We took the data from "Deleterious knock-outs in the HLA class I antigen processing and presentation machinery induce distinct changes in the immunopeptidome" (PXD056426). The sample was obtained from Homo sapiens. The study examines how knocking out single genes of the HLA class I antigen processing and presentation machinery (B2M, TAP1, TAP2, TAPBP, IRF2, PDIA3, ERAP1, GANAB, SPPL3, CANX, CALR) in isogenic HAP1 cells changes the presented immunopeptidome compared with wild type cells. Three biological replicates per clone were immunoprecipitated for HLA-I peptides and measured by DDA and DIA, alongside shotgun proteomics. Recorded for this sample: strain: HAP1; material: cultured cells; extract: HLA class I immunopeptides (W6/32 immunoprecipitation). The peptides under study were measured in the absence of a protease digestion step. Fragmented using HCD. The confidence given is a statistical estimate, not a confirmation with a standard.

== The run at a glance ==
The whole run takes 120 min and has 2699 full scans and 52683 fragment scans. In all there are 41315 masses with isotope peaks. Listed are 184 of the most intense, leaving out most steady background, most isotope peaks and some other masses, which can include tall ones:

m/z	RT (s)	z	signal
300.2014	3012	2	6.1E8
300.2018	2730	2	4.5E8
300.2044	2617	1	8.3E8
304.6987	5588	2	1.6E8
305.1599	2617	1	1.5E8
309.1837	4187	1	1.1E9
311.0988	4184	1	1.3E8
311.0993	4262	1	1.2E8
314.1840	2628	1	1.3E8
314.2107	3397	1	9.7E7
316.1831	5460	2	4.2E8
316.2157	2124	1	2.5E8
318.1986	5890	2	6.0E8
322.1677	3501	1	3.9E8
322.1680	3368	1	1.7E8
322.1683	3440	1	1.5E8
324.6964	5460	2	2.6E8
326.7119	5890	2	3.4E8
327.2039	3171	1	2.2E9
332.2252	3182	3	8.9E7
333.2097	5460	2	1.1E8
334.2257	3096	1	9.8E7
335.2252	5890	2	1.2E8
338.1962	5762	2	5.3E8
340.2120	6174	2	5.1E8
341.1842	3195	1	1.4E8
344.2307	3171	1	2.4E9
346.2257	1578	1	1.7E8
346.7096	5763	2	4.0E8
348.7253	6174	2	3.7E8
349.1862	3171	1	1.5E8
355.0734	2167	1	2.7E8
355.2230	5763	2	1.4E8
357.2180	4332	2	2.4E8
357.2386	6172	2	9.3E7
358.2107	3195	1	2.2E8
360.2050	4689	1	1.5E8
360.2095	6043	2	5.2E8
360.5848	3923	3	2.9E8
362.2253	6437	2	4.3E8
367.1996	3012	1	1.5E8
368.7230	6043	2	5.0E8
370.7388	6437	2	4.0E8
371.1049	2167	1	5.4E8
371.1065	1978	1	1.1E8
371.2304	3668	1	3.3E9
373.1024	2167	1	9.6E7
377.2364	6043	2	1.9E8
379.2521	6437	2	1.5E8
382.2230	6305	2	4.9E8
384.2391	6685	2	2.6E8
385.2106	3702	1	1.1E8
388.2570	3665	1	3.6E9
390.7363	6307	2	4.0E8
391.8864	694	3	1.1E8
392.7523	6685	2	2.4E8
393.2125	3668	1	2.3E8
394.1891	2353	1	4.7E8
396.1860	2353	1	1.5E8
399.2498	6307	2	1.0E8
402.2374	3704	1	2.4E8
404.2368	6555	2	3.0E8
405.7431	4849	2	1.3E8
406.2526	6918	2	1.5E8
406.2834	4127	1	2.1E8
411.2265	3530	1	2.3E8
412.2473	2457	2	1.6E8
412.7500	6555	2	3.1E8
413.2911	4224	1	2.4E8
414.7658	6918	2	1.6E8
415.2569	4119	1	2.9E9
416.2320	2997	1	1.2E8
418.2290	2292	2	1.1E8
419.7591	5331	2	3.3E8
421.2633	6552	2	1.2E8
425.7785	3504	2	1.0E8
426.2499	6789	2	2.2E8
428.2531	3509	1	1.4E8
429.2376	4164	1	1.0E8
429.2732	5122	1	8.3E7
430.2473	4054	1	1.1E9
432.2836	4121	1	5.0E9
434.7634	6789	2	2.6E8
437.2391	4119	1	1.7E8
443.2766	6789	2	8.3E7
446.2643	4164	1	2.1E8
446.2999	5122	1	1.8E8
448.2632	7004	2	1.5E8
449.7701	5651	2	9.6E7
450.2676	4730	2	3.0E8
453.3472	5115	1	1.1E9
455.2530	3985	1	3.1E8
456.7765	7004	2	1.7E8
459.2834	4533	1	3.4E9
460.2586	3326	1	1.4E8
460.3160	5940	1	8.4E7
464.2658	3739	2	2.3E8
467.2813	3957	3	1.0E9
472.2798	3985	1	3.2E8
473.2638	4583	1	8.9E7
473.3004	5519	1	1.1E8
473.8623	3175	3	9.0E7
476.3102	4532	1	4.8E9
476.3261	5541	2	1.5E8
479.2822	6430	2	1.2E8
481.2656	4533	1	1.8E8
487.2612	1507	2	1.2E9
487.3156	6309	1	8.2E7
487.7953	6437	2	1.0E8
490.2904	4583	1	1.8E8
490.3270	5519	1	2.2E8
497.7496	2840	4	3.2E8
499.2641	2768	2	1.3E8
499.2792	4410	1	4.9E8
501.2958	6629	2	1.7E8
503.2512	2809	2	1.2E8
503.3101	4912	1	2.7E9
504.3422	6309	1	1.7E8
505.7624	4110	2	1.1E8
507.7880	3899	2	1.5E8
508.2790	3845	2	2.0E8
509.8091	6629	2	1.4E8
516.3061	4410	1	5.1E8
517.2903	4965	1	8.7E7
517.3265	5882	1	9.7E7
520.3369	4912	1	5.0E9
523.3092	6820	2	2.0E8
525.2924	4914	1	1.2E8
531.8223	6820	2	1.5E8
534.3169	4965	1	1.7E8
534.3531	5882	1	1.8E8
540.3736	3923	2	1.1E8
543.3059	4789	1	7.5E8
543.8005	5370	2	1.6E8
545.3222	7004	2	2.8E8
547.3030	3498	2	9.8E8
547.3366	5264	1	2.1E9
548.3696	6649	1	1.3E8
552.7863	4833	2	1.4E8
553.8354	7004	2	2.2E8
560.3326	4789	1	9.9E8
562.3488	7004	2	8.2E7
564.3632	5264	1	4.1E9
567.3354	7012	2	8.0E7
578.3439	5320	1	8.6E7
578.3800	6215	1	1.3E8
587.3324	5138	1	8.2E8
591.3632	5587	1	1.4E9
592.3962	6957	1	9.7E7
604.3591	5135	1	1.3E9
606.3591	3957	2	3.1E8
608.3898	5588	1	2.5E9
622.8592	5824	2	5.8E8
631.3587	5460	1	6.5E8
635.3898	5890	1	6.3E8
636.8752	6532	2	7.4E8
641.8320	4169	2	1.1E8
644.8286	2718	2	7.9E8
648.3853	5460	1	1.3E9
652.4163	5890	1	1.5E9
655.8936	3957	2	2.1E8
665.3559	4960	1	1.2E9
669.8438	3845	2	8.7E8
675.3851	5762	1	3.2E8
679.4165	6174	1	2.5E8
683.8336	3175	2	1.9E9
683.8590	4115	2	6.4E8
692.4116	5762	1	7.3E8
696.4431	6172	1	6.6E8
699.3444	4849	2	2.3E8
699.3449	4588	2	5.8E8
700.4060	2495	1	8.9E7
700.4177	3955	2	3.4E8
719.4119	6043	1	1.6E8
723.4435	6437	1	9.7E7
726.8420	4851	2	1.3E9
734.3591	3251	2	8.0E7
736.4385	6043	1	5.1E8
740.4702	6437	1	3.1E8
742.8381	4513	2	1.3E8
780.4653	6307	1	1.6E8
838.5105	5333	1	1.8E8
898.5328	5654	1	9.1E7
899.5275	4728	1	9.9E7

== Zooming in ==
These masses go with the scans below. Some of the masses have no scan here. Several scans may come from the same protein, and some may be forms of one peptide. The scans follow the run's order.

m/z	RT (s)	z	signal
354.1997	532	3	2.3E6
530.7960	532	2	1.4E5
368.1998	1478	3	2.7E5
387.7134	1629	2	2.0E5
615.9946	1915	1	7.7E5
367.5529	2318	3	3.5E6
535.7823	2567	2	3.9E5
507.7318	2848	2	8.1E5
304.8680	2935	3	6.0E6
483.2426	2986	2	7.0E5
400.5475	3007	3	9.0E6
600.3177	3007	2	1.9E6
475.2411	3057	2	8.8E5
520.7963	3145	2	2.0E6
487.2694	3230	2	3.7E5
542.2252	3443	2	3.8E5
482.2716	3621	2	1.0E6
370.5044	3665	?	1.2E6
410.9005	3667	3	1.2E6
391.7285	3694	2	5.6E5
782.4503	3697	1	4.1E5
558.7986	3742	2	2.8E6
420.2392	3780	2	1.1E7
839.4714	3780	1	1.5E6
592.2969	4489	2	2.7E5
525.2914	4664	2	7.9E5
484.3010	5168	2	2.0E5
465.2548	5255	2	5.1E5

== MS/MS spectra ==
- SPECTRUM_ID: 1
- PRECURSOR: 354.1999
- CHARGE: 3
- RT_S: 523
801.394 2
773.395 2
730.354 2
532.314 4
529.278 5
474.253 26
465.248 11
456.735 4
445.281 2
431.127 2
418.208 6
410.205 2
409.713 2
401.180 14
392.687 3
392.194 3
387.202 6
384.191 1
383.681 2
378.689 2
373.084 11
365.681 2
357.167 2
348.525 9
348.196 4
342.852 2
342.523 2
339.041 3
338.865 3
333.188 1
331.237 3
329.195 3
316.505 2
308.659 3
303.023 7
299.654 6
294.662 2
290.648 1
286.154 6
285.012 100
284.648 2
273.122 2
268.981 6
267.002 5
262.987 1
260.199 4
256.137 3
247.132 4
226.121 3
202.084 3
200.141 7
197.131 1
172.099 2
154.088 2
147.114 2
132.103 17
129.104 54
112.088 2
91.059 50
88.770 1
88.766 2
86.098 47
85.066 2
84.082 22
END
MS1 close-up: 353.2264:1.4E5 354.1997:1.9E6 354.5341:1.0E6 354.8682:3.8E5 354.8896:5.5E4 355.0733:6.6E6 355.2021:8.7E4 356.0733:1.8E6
Candidate: REDKSNAKL - 99%
Source protein: E3 ubiquitin-protein ligase UHRF1 (UHRF1, Q96T88)
Peak identities: 84.082 [imm K-NH3]; 86.098 [imm L/I]; 112.088 [imm R-NH3]; 132.103 [y1]; 256.137 [b4-H2O 2+]; 260.199 [y2]; 273.122 [internal SNA]; 286.154 [b2]; 299.654 [b5-H2O 2+]; 308.659 [b5 2+]; 331.237 [y3]; 348.196 [precursor-H2O 3+]; 348.525 [precursor-NH3 3+]; 357.167 [b6-NH3 2+]; 365.681 [b6 2+]; 392.194 [b7-H2O 2+]; 392.687 [b7-NH3 2+]; 401.180 [b3]; 445.281 [y4]; 456.735 [b8-NH3 2+]; 465.248 [b8 2+]; 529.278 [b4]; 532.314 [y5]; 730.354 [b6]; 773.395 [a7]; 801.394 [b7]

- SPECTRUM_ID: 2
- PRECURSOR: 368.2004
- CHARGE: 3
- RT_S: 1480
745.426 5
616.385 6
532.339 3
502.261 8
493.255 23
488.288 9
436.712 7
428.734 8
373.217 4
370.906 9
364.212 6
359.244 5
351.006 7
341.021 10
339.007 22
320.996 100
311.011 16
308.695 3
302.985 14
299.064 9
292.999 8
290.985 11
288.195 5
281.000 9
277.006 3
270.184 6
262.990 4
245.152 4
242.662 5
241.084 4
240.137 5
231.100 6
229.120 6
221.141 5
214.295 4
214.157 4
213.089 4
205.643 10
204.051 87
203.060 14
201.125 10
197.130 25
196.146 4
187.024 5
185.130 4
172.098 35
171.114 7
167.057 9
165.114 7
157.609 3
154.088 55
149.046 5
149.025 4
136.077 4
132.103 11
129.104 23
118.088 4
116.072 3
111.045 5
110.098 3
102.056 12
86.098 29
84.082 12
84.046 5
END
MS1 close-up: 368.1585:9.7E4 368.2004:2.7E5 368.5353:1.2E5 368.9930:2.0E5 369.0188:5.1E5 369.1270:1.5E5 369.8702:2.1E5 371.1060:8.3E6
Candidate: VEEEKERAL - 99%
Source protein: A-kinase anchor protein 17A (AKAP17A, Q02040)
Peak identities: 84.046 [imm E-H2O]; 84.082 [imm K-NH3]; 86.098 [imm L/I]; 102.056 [imm E]; 132.103 [y1]; 185.130 [y2-H2O]; 201.125 [a2]; 229.120 [b2]; 308.695 [y5 2+]; 359.244 [y3]; 364.212 [y6-H2O 2+]; 373.217 [y6 2+]; 428.734 [y7-H2O 2+]; 488.288 [y4]; 493.255 [y8-H2O 2+]; 502.261 [y8 2+]; 616.385 [y5]; 745.426 [y6]

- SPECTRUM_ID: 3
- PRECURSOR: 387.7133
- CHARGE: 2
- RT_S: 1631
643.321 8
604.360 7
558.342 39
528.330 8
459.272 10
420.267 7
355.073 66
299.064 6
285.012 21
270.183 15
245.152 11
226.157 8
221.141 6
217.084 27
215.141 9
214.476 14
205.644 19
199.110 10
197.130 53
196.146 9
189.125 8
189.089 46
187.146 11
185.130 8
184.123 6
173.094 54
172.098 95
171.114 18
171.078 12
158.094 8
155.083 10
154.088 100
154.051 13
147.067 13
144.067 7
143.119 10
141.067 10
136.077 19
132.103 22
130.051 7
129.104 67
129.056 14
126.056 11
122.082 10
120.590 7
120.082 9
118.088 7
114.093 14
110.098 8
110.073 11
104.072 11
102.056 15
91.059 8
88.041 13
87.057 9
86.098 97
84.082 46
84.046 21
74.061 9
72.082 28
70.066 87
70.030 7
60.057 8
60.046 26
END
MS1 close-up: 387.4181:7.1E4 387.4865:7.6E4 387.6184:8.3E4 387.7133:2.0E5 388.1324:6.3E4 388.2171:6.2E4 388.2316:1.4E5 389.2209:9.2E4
Candidate: SEVRGGGL - 98%
Source protein: SKA complex subunit 1 (SKA1, Q96BD8)
Peak identities: 60.046 [a1]; 72.082 [imm V]; 84.046 [imm E-H2O]; 86.098 [imm L/I]; 102.056 [imm E]; 114.093 [y1-H2O]; 132.103 [y1]; 171.114 [y2-H2O]; 189.089 [a2]; 189.125 [y2]; 217.084 [b2]; 459.272 [y5]; 558.342 [y6]; 643.321 [b7]

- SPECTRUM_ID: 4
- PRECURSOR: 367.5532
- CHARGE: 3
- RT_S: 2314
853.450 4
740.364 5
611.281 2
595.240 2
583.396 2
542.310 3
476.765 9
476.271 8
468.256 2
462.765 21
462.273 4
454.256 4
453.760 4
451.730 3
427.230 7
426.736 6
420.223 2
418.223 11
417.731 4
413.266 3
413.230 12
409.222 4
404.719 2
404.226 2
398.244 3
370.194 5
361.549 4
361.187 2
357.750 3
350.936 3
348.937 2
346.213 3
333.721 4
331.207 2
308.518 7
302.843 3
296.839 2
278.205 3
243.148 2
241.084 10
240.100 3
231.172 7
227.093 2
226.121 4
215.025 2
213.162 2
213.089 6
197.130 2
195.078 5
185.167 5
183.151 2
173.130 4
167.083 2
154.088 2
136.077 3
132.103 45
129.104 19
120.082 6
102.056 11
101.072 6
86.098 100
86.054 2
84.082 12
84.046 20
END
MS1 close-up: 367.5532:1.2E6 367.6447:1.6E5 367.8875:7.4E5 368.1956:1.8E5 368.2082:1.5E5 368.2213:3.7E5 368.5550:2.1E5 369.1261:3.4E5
Candidate: QEENKKIVL - 80%; alternatively AVQAGDSKIVI - 5%
The fragments do not clearly separate these candidates.
Source protein: Threonylcarbamoyladenosine tRNA methylthiotransferase (CDKAL1, Q5VV42), if the peptide is right
Peak identities (first sequence): 84.046 [imm E-H2O]; 84.082 [imm K-NH3]; 86.098 [imm L/I]; 101.072 [a1]; 102.056 [imm E]; 132.103 [y1]; 213.162 [y2-H2O]; 231.172 [y2]; 240.100 [b2-H2O]; 241.084 [b2-NH3]; 243.148 [internal NK]; 357.750 [y6 2+]; 361.549 [precursor-H2O 3+]; 370.194 [b6-H2O 2+]; 413.266 [y7-H2O 2+]; 426.736 [b7-H2O 2+]; 427.230 [b7-NH3 2+]; 476.271 [b8-H2O 2+]; 476.765 [b8-NH3 2+]; 583.396 [y5-NH3]; 611.281 [b5-H2O]; 740.364 [b6-NH3]; 853.450 [b7-NH3]

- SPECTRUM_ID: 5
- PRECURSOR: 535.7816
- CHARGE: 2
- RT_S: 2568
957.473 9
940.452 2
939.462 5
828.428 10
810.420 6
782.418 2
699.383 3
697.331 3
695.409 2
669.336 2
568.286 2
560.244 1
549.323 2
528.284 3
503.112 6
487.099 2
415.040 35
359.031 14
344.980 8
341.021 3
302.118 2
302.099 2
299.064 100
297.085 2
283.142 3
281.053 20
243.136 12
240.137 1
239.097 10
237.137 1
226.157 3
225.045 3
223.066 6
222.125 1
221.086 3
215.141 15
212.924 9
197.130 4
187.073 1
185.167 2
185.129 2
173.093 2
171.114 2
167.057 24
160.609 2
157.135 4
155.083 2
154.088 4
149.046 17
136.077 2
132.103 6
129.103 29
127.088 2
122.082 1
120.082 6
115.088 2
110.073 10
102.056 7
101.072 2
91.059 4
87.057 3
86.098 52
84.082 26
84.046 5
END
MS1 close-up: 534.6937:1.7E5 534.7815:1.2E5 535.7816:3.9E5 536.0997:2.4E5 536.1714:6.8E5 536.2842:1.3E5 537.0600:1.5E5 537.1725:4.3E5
Candidate: IEERPGQEL - 99%
Source protein: Methylthioribose-1-phosphate isomerase (MRI1, Q9BV20)
Peak identities: 84.046 [imm E-H2O]; 86.098 [imm L/I]; 101.072 [imm Q]; 102.056 [imm E]; 132.103 [y1]; 215.141 [a2]; 243.136 [b2]; 283.142 [internal PGQ]; 528.284 [b4]; 699.383 [y6]; 782.418 [a7]; 810.420 [b7]; 828.428 [y7]; 939.462 [b8]; 940.452 [y8-NH3]; 957.473 [y8]

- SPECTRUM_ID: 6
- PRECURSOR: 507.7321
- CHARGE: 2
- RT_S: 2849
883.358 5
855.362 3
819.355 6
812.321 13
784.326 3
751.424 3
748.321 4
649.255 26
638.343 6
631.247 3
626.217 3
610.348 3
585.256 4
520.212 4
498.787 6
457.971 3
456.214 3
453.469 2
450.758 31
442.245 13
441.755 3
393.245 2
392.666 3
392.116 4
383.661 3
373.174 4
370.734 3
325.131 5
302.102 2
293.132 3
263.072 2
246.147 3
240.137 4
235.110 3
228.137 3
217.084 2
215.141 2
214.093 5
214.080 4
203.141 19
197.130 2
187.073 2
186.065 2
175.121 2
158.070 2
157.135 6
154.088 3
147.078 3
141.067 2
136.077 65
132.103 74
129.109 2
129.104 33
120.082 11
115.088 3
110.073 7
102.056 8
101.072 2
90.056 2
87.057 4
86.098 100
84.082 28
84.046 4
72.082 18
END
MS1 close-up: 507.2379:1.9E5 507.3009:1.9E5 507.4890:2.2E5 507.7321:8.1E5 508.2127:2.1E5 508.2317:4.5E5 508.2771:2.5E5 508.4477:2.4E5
Candidate: KEDM[Oxidation]EYAL - 99%
Source protein: Serine/arginine-rich splicing factor 9 (SRSF9, Q13242)
Peak identities: 84.046 [imm E-H2O]; 84.082 [imm K-NH3]; 86.098 [imm L/I]; 102.056 [imm E]; 132.103 [y1]; 136.077 [imm Y]; 203.141 [y2]; 235.110 [internal YA]; 240.137 [b2-H2O]; 263.072 [internal DM[Oxidation]]; 325.131 [b5 2+]; 373.174 [b3]; 392.116 [internal EDM[Oxidation]]; 456.214 [b4-CH4SO]; 520.212 [b4]; 585.256 [b5-CH4SO]; 631.247 [b5-H2O]; 649.255 [b5]; 748.321 [b6-CH4SO]; 784.326 [a6]; 812.321 [b6]; 819.355 [b7-CH4SO]; 855.362 [a7]; 883.358 [b7]

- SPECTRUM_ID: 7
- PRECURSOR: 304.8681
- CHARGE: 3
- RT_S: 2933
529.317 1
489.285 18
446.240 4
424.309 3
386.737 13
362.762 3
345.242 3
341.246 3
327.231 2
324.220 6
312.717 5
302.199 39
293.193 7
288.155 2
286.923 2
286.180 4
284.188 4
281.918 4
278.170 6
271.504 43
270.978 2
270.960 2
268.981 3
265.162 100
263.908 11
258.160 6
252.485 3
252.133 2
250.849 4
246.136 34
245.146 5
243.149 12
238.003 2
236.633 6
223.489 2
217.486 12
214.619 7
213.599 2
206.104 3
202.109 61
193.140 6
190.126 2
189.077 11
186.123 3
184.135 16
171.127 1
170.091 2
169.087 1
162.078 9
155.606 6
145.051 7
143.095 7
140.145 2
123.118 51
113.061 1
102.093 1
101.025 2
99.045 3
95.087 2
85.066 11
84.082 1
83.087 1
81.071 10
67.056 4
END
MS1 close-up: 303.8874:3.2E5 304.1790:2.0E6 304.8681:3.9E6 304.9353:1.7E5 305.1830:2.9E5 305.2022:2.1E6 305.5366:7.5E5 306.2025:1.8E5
Candidate: TIILSGLPV - 60%
Source protein: Large neutral amino acids transporter small subunit 1 (SLC7A5, Q01650), if the peptide is right
Peak identities: -

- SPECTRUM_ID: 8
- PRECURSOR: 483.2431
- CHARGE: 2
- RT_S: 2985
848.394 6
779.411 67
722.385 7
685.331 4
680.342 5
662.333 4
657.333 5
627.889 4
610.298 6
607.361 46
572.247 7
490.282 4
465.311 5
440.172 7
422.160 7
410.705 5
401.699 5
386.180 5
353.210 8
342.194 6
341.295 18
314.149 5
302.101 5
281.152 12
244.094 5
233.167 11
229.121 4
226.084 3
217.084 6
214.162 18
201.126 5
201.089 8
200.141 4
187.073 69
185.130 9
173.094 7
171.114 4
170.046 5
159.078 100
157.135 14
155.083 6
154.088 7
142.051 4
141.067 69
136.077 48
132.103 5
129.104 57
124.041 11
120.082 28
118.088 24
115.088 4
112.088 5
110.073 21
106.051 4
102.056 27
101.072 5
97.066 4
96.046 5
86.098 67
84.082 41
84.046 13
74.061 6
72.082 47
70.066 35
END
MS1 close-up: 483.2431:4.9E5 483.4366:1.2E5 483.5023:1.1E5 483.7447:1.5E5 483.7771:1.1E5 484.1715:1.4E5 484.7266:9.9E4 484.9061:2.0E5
Candidate: GEGDGRIYV - 99%
Source protein: Serine/arginine-rich splicing factor 9 (SRSF9, Q13242)
Peak identities: 72.082 [imm V]; 84.046 [imm E-H2O]; 86.098 [imm L/I]; 102.056 [imm E]; 112.088 [imm R-NH3]; 118.088 [y1]; 136.077 [imm Y]; 159.078 [a2]; 187.073 [b2]; 226.084 [b3-H2O]; 244.094 [b3]; 281.152 [y2]; 302.101 [internal EGD]; 386.180 [internal GDGR]; 490.282 [internal GRIY]; 572.247 [b6]; 607.361 [y5]; 657.333 [a7]; 685.331 [b7]; 722.385 [y6]; 779.411 [y7]; 848.394 [b8]

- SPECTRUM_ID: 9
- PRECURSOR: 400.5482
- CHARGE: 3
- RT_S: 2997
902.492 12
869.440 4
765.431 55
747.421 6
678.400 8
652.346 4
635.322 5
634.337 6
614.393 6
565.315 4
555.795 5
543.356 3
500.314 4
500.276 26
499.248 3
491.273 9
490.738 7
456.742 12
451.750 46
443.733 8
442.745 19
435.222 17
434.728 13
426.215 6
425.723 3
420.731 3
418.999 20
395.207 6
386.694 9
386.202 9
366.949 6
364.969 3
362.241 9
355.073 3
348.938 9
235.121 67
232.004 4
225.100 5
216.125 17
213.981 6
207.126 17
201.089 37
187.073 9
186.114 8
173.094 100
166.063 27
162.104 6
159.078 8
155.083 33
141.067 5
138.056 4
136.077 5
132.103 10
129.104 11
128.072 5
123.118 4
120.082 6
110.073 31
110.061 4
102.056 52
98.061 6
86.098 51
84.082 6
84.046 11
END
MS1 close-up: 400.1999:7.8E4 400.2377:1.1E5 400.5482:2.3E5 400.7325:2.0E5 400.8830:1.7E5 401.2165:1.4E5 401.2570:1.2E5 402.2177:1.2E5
Candidate: AEPHSLRYNL - 99%
Source protein: MHC class I polypeptide-related sequence B (MICB, Q29980) (or a close relative)
Peak identities: 84.046 [imm E-H2O]; 86.098 [imm L/I]; 102.056 [imm E]; 110.073 [imm H]; 132.103 [y1]; 136.077 [imm Y]; 173.094 [a2]; 201.089 [b2]; 207.126 [internal PH-CO]; 225.100 [internal HS]; 235.121 [internal PH]; 442.745 [y7-H2O 2+]; 451.750 [y7 2+]; 491.273 [y8-H2O 2+]; 500.276 [y8 2+]; 555.795 [y9-H2O 2+]; 565.315 [y4]; 635.322 [b6]; 678.400 [y5]; 747.421 [y6-H2O]; 765.431 [y6]; 902.492 [y7]

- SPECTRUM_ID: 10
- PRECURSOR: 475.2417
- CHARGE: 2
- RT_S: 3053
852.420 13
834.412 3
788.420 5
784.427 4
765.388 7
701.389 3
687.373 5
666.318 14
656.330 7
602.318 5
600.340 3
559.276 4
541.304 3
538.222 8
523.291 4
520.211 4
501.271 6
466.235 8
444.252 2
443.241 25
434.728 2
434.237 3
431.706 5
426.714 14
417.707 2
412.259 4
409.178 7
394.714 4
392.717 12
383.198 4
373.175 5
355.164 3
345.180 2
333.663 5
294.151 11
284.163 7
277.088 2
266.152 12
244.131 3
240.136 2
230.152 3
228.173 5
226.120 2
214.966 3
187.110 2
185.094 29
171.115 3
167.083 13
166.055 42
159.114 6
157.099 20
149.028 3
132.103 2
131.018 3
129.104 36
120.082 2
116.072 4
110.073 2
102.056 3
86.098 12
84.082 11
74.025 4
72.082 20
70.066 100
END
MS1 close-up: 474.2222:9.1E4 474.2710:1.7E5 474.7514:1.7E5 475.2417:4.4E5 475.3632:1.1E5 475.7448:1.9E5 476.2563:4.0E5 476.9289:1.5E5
Candidate: PSVKEDKM[Oxidation] - 99%
Source protein: Exostosin-like 2 (EXTL2, Q9UBQ6)
Peak identities: 70.066 [imm P]; 72.082 [imm V]; 84.082 [imm K-NH3]; 102.056 [imm E]; 157.099 [a2]; 159.114 [internal SV-CO]; 166.055 [y1]; 167.083 [b2-H2O]; 185.094 [b2]; 187.110 [internal SV]; 228.173 [internal VK]; 230.152 [y2-CH4SO]; 244.131 [internal DK]; 266.152 [b3-H2O]; 284.163 [b3]; 294.151 [y2]; 333.663 [y5 2+]; 345.180 [y3-CH4SO]; 355.164 [internal KED-H2O]; 373.175 [internal KED]; 383.198 [y6 2+]; 392.717 [b7 2+]; 394.714 [y7-CH4SO 2+]; 409.178 [y3]; 412.259 [b4]; 417.707 [y7-H2O 2+]; 426.714 [y7 2+]; 443.241 [precursor-CH4SO 2+]; 444.252 [internal SVKE]; 466.235 [precursor-H2O 2+]; 501.271 [internal KEDK]; 520.211 [y4-H2O]; 523.291 [b5-H2O]; 538.222 [y4]; 541.304 [b5]; 602.318 [y5-CH4SO]; 656.330 [b6]; 666.318 [y5]; 701.389 [y6-CH4SO]; 765.388 [y6]; 784.427 [b7]; 788.420 [y7-CH4SO]; 834.412 [y7-H2O]; 852.420 [y7]

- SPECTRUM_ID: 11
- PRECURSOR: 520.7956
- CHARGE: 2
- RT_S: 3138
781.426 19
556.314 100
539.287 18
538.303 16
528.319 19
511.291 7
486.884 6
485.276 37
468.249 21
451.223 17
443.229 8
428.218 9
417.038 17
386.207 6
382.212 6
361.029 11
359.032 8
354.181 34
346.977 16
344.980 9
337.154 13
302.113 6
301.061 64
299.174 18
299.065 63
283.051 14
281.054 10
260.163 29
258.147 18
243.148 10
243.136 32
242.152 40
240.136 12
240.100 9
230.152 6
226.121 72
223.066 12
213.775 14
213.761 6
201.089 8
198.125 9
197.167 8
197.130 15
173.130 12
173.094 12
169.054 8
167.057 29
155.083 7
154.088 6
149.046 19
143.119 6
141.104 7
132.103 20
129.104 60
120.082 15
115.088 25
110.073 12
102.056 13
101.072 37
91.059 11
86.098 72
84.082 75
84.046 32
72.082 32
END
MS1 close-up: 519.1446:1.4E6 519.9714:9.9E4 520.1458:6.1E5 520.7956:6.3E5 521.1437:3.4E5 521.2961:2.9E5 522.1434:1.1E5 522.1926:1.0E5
Candidate: KEQGIPQQL - 99%
Source protein: Protein stum homolog (STUM, Q69YW2)
Peak identities: 84.046 [imm E-H2O]; 84.082 [imm K-NH3]; 86.098 [imm L/I]; 101.072 [imm Q]; 102.056 [imm E]; 132.103 [y1]; 230.152 [a2]; 240.136 [b2-H2O]; 242.152 [y2-H2O]; 243.136 [y2-NH3]; 258.147 [b2]; 260.163 [y2]; 299.174 [internal QGI]; 354.181 [internal PQQ]; 382.212 [b7-H2O 2+]; 386.207 [b3]; 428.218 [internal EQGI]; 443.229 [b4]; 468.249 [y4-NH3]; 485.276 [y4]; 528.319 [a5]; 538.303 [b5-H2O]; 539.287 [b5-NH3]; 556.314 [b5]; 781.426 [b7]

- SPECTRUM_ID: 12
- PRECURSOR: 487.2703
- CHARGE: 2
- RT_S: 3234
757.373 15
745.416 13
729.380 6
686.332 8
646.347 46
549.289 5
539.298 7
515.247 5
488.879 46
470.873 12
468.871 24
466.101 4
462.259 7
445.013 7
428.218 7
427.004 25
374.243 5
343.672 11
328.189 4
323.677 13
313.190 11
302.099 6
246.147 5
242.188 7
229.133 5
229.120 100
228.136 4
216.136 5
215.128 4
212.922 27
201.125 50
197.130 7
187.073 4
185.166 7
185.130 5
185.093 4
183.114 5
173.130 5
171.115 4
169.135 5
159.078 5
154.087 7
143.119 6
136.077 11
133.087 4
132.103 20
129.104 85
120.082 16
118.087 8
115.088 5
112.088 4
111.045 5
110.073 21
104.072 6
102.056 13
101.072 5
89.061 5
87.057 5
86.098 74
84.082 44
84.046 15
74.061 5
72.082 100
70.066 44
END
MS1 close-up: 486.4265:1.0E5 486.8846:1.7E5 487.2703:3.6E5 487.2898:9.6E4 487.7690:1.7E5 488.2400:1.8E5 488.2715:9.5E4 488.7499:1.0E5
Candidate: VEVPSKDSL - 99%
Source protein: Eukaryotic translation initiation factor 5B (EIF5B, O60841)
Peak identities: 70.066 [imm P]; 72.082 [imm V]; 84.046 [imm E-H2O]; 84.082 [imm K-NH3]; 86.098 [imm L/I]; 102.056 [imm E]; 132.103 [y1]; 169.135 [internal VP-CO]; 185.093 [internal PS]; 197.130 [internal VP]; 201.125 [a2]; 216.136 [internal SK]; 229.120 [b2]; 313.190 [internal PSK]; 323.677 [y6 2+]; 328.189 [b3]; 428.218 [internal PSKD]; 462.259 [y4]; 515.247 [internal PSKDS]; 549.289 [y5]; 646.347 [y6]; 745.416 [y7]

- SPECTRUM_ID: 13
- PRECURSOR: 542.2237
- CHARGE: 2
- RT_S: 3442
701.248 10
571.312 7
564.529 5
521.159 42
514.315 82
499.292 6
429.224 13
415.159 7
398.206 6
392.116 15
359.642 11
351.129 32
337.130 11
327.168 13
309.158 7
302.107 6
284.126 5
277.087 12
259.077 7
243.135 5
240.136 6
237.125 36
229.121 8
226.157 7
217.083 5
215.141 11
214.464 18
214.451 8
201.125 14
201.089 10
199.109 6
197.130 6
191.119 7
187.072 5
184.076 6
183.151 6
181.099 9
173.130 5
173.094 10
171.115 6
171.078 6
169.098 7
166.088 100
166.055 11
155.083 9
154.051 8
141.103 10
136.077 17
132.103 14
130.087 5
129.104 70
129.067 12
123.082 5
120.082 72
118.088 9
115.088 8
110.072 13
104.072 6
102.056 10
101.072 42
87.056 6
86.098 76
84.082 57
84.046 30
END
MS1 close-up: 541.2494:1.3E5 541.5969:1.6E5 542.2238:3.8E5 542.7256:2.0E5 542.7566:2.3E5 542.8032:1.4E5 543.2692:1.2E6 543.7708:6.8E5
Candidate: M[Oxidation]EDEPTQAF - 99%
Source protein: Mediator of DNA damage checkpoint protein 1 (MDC1, Q14676)
Peak identities: 84.046 [imm E-H2O]; 101.072 [imm Q]; 102.056 [imm E]; 120.082 [imm F]; 166.088 [y1]; 237.125 [y2]; 259.077 [b2-H2O]; 277.087 [b2]; 309.158 [internal PTQ-H2O]; 327.168 [internal PTQ]; 392.116 [b3]; 398.206 [internal PTQA]; 521.159 [b4]; 701.248 [b6-H2O]

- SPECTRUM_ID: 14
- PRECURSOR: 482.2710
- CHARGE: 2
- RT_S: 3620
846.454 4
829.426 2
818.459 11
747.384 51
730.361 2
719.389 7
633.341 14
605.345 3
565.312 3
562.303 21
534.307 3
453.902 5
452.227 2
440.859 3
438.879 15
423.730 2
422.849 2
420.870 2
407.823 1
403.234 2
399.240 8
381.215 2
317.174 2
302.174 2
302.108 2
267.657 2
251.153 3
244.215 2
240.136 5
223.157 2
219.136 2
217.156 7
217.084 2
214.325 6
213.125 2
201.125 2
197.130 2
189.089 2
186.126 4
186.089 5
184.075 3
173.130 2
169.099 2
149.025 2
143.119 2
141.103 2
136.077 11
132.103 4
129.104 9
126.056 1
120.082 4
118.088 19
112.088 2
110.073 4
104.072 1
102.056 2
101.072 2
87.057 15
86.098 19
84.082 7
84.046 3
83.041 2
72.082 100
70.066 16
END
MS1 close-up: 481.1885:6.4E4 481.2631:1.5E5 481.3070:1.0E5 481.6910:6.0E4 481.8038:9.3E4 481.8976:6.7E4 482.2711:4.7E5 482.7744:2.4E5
Candidate: RELYANVV - 99%
Source protein: E3 ubiquitin-protein ligase UHRF1 (UHRF1, Q96T88)
Peak identities: 72.082 [imm V]; 84.046 [imm E-H2O]; 86.098 [imm L/I]; 87.057 [imm N]; 102.056 [imm E]; 112.088 [imm R-NH3]; 118.088 [y1]; 136.077 [imm Y]; 186.089 [internal AN]; 217.156 [y2]; 317.174 [b5 2+]; 399.240 [b3]; 423.730 [b7 2+]; 534.307 [a4]; 562.303 [b4]; 605.345 [a5]; 633.341 [b5]; 719.389 [a6]; 730.361 [b6-NH3]; 747.384 [b6]; 818.459 [a7]; 829.426 [b7-NH3]; 846.454 [b7]

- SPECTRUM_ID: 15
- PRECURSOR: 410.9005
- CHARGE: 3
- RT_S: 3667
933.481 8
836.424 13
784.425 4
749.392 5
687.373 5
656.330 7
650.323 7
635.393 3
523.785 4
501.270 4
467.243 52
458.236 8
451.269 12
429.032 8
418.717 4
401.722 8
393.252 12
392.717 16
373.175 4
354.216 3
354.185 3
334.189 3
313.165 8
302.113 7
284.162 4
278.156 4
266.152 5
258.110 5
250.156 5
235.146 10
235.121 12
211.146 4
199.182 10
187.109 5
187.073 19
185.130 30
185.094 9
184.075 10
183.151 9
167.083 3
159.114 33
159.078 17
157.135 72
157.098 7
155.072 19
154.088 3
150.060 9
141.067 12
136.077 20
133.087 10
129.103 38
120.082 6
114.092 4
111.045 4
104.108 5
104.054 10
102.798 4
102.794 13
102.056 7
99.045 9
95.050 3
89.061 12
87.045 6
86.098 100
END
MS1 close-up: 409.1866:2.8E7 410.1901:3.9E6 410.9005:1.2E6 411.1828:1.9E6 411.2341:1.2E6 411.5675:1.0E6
Candidate: ALLPSVKEDKM - 99%
Source protein: Exostosin-like 2 (EXTL2, Q9UBQ6)
Peak identities: 86.098 [imm L/I]; 102.056 [imm E]; 104.054 [imm M]; 150.060 [y1]; 157.098 [internal PS-CO]; 157.135 [a2]; 159.114 [internal SV-CO]; 167.083 [internal PS-H2O]; 183.151 [internal LP-CO]; 185.094 [internal PS]; 185.130 [b2]; 187.109 [internal SV]; 211.146 [internal LP]; 266.152 [internal PSV-H2O]; 278.156 [y2]; 284.162 [internal PSV]; 373.175 [internal KED]; 418.717 [y7 2+]; 458.236 [y8-H2O 2+]; 467.243 [y8 2+]; 501.270 [internal KEDK]; 523.785 [y9 2+]; 650.323 [y5]; 656.330 [internal PSVKED]; 749.392 [y6]; 836.424 [y7]; 933.481 [y8]

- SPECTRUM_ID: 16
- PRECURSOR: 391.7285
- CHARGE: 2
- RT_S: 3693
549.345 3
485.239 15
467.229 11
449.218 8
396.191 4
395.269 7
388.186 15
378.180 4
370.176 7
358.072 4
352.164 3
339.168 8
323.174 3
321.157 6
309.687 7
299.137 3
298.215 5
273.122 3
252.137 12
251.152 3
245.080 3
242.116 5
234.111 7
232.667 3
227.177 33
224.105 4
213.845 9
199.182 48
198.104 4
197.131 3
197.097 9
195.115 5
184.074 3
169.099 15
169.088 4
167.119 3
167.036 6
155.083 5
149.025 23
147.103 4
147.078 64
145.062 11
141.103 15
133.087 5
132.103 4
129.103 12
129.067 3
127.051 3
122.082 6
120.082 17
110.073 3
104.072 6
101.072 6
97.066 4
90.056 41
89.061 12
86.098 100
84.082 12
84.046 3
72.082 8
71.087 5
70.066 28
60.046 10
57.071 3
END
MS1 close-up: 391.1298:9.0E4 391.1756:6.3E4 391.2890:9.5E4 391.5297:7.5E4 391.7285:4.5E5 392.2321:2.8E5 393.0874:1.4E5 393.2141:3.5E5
Candidate: LLAPPGSGA - 99%
Source protein: Arylsulfatase B (ARSB, P15848)
Peak identities: 60.046 [imm S]; 70.066 [imm P]; 86.098 [imm L/I]; 90.056 [y1]; 127.051 [internal GS-H2O]; 129.067 [y2-H2O]; 141.103 [internal AP-CO]; 145.062 [internal GS]; 147.078 [y2]; 155.083 [internal PG]; 167.119 [internal PP-CO]; 169.099 [internal AP]; 195.115 [internal PP]; 199.182 [a2]; 224.105 [internal PGS-H2O]; 227.177 [b2]; 234.111 [y3]; 242.116 [internal PGS]; 252.137 [internal PPG]; 273.122 [y4-H2O]; 298.215 [b3]; 299.137 [internal PGSG]; 323.174 [internal APPG]; 339.168 [internal PPGS]; 370.176 [y5-H2O]; 388.186 [y5]; 395.269 [b4]; 396.191 [internal PPGSG]; 467.229 [y6-H2O]; 485.239 [y6]; 549.345 [b6]

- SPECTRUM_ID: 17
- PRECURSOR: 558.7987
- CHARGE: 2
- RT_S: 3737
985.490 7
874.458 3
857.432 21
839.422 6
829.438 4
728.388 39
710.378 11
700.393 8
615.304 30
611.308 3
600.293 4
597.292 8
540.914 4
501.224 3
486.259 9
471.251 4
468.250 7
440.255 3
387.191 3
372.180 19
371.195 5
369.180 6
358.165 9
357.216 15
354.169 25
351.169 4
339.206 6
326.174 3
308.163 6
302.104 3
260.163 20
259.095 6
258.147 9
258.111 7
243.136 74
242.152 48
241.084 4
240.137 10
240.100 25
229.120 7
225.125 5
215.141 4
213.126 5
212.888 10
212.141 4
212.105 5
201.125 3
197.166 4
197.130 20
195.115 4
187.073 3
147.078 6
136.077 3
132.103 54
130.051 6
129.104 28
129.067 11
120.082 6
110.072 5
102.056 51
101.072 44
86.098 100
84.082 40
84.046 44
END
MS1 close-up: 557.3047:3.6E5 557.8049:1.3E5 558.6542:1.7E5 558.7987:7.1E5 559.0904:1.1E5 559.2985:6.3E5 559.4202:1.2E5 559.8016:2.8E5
Candidate: KEVEELEQL - 90%
Peak identities: 84.046 [imm E-H2O]; 84.082 [imm K-NH3]; 86.098 [imm L/I]; 101.072 [imm Q]; 102.056 [imm E]; 132.103 [y1]; 201.125 [internal EV-CO]; 229.120 [internal EV]; 240.100 [internal EQ-H2O]; 240.137 [b2-H2O]; 241.084 [internal EE-H2O]; 242.152 [y2-H2O]; 243.136 [y2-NH3]; 258.111 [internal EQ]; 258.147 [b2]; 259.095 [internal EE]; 260.163 [y2]; 339.206 [b3-H2O]; 357.216 [b3]; 358.165 [internal EVE]; 371.195 [y3-H2O]; 372.180 [y3-NH3]; 468.250 [b4-H2O]; 471.251 [internal VEEL]; 486.259 [b4]; 501.224 [internal EELE]; 597.292 [b5-H2O]; 615.304 [b5]; 700.393 [a6]; 710.378 [b6-H2O]; 728.388 [b6]; 829.438 [a7]; 839.422 [b7-H2O]; 857.432 [b7]; 985.490 [b8]

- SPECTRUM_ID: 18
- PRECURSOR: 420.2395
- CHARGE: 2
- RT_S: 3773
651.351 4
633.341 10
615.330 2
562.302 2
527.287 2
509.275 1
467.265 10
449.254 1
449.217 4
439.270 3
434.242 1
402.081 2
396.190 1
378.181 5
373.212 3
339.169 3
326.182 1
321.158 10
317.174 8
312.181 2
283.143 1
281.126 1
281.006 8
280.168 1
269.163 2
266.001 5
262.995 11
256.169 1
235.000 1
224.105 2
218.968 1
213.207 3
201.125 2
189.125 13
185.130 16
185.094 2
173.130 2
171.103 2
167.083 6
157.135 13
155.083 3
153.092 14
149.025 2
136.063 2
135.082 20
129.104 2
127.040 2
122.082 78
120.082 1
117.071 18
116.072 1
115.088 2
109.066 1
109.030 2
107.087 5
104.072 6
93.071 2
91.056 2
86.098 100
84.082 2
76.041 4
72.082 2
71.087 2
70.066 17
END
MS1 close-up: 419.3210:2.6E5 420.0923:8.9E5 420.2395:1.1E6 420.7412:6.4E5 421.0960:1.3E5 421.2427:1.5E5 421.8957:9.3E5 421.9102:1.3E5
Candidate: LAAGPGPSLG - 99%
Source protein: Insulin-like growth factor-binding protein 4 (IGFBP4, P22692)
Peak identities: 70.066 [imm P]; 76.041 [y1]; 86.098 [imm L/I]; 155.083 [internal GP]; 157.135 [a2]; 167.083 [internal PS-H2O]; 173.130 [internal SL-CO]; 185.094 [internal PS]; 185.130 [b2]; 189.125 [y2]; 201.125 [internal SL]; 256.169 [b3]; 283.143 [internal AGPG]; 339.169 [internal PGPS]; 373.212 [y4]; 439.270 [a6]; 449.254 [b6-H2O]; 467.265 [b6]; 509.275 [y6-H2O]; 527.287 [y6]; 633.341 [b8-H2O]; 651.351 [b8]

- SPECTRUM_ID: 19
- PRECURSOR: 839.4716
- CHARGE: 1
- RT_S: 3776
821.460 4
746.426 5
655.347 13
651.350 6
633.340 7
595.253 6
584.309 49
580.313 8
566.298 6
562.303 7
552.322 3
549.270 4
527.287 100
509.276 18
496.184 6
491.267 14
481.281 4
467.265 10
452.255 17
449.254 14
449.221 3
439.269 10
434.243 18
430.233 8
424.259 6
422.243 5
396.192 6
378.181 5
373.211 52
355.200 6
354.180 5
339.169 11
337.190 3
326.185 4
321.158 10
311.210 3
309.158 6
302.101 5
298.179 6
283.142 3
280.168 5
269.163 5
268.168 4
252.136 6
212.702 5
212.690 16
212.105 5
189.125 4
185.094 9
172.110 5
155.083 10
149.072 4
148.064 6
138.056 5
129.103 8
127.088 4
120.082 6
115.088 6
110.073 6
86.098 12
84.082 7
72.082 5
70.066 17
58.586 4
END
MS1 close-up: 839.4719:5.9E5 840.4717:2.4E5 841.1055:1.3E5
The same neutral mass as scan 18, in a different charge state and at about the same time. The peaks in common include that scan's b6, b8, y2, y4 and y6.
Candidate: LAAGPGPSLG - 99%
Source protein: Insulin-like growth factor-binding protein 4 (IGFBP4, P22692)
Peak identities: 70.066 [imm P]; 86.098 [imm L/I]; 127.088 [internal GP-CO]; 155.083 [internal GP]; 185.094 [internal PS]; 189.125 [y2]; 212.105 [internal GPG]; 252.136 [internal PGP]; 280.168 [internal PSL-H2O]; 283.142 [internal AGPG]; 298.179 [internal PSL]; 309.158 [internal GPGP]; 339.169 [internal PGPS]; 355.200 [y4-H2O]; 373.211 [y4]; 430.233 [y5]; 439.269 [a6]; 449.254 [b6-H2O]; 452.255 [internal PGPSL]; 467.265 [b6]; 509.276 [y6-H2O]; 527.287 [y6]; 566.298 [y7-H2O]; 584.309 [y7]; 633.340 [b8-H2O]; 651.350 [b8]; 655.347 [y8]; 746.426 [b9-H2O]; 821.460 [precursor-H2O]

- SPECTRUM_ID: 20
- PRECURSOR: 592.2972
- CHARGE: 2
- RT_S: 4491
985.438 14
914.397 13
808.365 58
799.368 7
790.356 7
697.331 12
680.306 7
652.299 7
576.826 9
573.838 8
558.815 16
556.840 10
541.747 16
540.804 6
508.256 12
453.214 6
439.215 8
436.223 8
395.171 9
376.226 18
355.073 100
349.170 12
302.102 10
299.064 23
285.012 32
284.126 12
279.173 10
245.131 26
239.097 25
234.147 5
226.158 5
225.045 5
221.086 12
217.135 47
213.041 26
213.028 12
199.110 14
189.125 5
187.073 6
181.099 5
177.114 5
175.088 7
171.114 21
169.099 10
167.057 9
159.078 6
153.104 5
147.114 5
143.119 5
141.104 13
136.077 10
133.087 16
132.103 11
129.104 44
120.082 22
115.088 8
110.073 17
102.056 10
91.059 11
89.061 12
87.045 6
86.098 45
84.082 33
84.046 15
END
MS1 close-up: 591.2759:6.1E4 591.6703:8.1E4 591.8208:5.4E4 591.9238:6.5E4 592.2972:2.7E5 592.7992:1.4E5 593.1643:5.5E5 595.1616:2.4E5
Candidate: AEGHLDGQPFL - 99%
Source protein: MHC class I polypeptide-related sequence B (MICB, Q29980)
Peak identities: 84.046 [imm E-H2O]; 86.098 [imm L/I]; 102.056 [imm E]; 110.073 [imm H]; 120.082 [imm F]; 132.103 [y1]; 279.173 [y2]; 376.226 [y3]; 395.171 [b4]; 453.214 [b9 2+]; 508.256 [b5]; 680.306 [b7]; 790.356 [b8-H2O]; 808.365 [b8]

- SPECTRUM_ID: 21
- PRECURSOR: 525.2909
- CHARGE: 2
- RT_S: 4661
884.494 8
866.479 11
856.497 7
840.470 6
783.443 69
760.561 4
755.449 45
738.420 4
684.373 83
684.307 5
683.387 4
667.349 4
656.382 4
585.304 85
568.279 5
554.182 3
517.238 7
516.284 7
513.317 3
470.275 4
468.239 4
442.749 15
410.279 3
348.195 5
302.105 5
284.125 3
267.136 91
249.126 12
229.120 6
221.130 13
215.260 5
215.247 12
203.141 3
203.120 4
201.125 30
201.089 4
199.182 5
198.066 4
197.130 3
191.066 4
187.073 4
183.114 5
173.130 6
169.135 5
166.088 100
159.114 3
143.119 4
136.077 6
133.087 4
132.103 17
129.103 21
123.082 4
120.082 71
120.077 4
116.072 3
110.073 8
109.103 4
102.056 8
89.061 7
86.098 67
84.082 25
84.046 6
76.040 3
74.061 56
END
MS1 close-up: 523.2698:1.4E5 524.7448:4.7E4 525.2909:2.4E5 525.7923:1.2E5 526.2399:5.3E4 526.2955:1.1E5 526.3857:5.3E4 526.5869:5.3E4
Candidate: RLAEDVVTF - 99%
Source protein: Exportin-5 (XPO5, Q9HAV4)
Peak identities: 74.061 [imm T]; 84.046 [imm E-H2O]; 86.098 [imm L/I]; 102.056 [imm E]; 120.082 [imm F]; 166.088 [y1]; 173.130 [internal VT-CO]; 183.114 [internal VT-H2O]; 201.089 [internal AE]; 201.125 [internal VT]; 249.126 [y2-H2O]; 267.136 [y2]; 348.195 [y3-H2O]; 442.749 [b8 2+]; 470.275 [b4]; 516.284 [precursor-H2O 2+]; 568.279 [b5-NH3]; 585.304 [b5]; 656.382 [a6]; 667.349 [b6-NH3]; 684.373 [b6]; 755.449 [a7]; 783.443 [b7]; 856.497 [a8]; 866.479 [b8-H2O]; 884.494 [b8]

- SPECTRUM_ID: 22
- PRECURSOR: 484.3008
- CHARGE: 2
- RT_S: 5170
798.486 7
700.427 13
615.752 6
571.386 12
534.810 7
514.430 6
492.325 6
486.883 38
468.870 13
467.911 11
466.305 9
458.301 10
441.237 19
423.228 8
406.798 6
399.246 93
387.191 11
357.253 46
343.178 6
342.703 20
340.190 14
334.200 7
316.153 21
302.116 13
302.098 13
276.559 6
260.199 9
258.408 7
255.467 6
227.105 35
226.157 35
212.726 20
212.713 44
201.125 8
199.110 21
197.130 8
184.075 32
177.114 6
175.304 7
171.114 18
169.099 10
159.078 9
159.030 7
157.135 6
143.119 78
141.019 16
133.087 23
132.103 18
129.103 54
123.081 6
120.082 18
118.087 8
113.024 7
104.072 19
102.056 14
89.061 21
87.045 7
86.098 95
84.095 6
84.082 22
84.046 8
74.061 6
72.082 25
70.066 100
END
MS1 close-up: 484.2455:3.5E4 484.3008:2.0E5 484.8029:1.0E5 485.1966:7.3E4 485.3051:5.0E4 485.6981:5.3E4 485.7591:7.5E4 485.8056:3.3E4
Candidate: GLPEITPKL - 98%
Source protein: Nuclear receptor coactivator 2 (NCOA2, Q15596)
Peak identities: 70.066 [imm P]; 74.061 [imm T]; 84.046 [imm E-H2O]; 84.082 [imm K-NH3]; 86.098 [imm L/I]; 102.056 [imm E]; 132.103 [y1]; 143.119 [a2]; 171.114 [b2]; 260.199 [y2]; 340.190 [internal LPE]; 357.253 [y3]; 399.246 [y7 2+]; 441.237 [internal PEIT]; 458.301 [y4]; 571.386 [y5]; 700.427 [y6]

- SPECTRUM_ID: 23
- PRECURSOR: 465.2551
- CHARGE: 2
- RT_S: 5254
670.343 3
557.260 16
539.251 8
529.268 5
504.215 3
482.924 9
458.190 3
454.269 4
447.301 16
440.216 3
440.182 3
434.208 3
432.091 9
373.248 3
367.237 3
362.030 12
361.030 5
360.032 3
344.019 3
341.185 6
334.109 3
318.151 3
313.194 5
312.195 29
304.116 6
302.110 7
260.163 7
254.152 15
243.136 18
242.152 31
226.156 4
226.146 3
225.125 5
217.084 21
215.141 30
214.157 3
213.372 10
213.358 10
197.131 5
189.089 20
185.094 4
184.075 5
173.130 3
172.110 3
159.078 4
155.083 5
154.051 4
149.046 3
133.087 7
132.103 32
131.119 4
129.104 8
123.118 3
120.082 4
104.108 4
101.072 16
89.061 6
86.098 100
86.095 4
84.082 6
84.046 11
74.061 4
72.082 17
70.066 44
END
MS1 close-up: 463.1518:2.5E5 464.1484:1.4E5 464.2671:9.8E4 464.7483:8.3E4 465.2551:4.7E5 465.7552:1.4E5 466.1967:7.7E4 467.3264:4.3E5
Candidate: SESPGVLQL - 99%
Source protein: Golgin-45 (BLZF1, Q9H2G9)
Peak identities: 70.066 [imm P]; 72.082 [imm V]; 84.046 [imm E-H2O]; 86.098 [imm L/I]; 101.072 [imm Q]; 132.103 [y1]; 155.083 [internal PG]; 185.094 [internal SP]; 189.089 [a2]; 217.084 [b2]; 242.152 [y2-H2O]; 243.136 [y2-NH3]; 254.152 [internal PGV]; 260.163 [y2]; 304.116 [b3]; 341.185 [internal SPGV]; 367.237 [internal PGVL]; 373.248 [y3]; 440.182 [b5-H2O]; 458.190 [b5]; 529.268 [a6]; 539.251 [b6-H2O]; 557.260 [b6]; 670.343 [b7]

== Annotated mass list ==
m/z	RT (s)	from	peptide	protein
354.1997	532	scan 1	REDKSNAKL	UHRF1
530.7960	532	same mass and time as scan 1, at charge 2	REDKSNAKL	UHRF1
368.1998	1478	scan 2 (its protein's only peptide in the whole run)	VEEEKERAL	AKAP17A (rests on one peptide)
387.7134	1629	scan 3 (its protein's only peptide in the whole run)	SEVRGGGL	SKA1 (rests on one peptide)
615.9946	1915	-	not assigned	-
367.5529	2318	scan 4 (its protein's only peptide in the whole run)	QEENKKIVL (uncertain)	CDKAL1, if the peptide is right (rests on one peptide)
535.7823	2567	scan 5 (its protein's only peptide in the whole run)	IEERPGQEL	MRI1 (rests on one peptide)
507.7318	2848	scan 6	KEDM[Oxidation]EYAL	SRSF9
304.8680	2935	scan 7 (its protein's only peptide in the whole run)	TIILSGLPV (uncertain)	SLC7A5, if the peptide is right (rests on one peptide)
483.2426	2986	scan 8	GEGDGRIYV	SRSF9
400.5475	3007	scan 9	AEPHSLRYNL	MICB (or a close relative)
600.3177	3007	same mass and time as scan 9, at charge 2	AEPHSLRYNL	MICB (or a close relative)
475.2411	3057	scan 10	PSVKEDKM[Oxidation]	EXTL2
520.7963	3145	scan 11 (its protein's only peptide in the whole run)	KEQGIPQQL	STUM (rests on one peptide)
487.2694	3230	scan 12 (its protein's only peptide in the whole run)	VEVPSKDSL	EIF5B (rests on one peptide)
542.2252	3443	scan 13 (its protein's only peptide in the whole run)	M[Oxidation]EDEPTQAF	MDC1 (rests on one peptide)
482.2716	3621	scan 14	RELYANVV	UHRF1
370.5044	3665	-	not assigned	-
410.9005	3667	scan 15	ALLPSVKEDKM	EXTL2
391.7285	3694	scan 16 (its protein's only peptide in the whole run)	LLAPPGSGA	ARSB (rests on one peptide)
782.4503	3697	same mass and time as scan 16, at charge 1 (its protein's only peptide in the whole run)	LLAPPGSGA	ARSB (rests on one peptide)
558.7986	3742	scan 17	KEVEELEQL	-
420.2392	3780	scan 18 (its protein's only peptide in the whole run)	LAAGPGPSLG	IGFBP4 (rests on one peptide)
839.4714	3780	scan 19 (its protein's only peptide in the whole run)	LAAGPGPSLG	IGFBP4 (rests on one peptide)
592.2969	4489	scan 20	AEGHLDGQPFL	MICB
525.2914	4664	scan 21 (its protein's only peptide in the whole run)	RLAEDVVTF	XPO5 (rests on one peptide)
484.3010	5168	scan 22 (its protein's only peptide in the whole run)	GLPEITPKL	NCOA2 (rests on one peptide)
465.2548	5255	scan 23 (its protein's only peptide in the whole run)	SESPGVLQL	BLZF1 (rests on one peptide)

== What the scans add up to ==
- Scans 1 and 14: 2 peptides of E3 ubiquitin-protein ligase UHRF1 (UHRF1, Q96T88). These scans cover residues 253-260 and 685-693 of its 793 residues.
- Scans 6 and 8: 2 peptides of Serine/arginine-rich splicing factor 9 (SRSF9, Q13242). These scans cover residues 10-18 and 155-162 of its 221 residues.
- Scans 9 and 20: 2 peptides of MHC class I polypeptide-related sequence B (MICB, Q29980). These scans cover residues 23-32 and 47-57 of its 383 residues. 1 of the peptides could also come from a close relative.
- Scans 10 and 15: 2 peptides of Exostosin-like 2 (EXTL2, Q9UBQ6). These scans cover residues 38-48 of its 330 residues.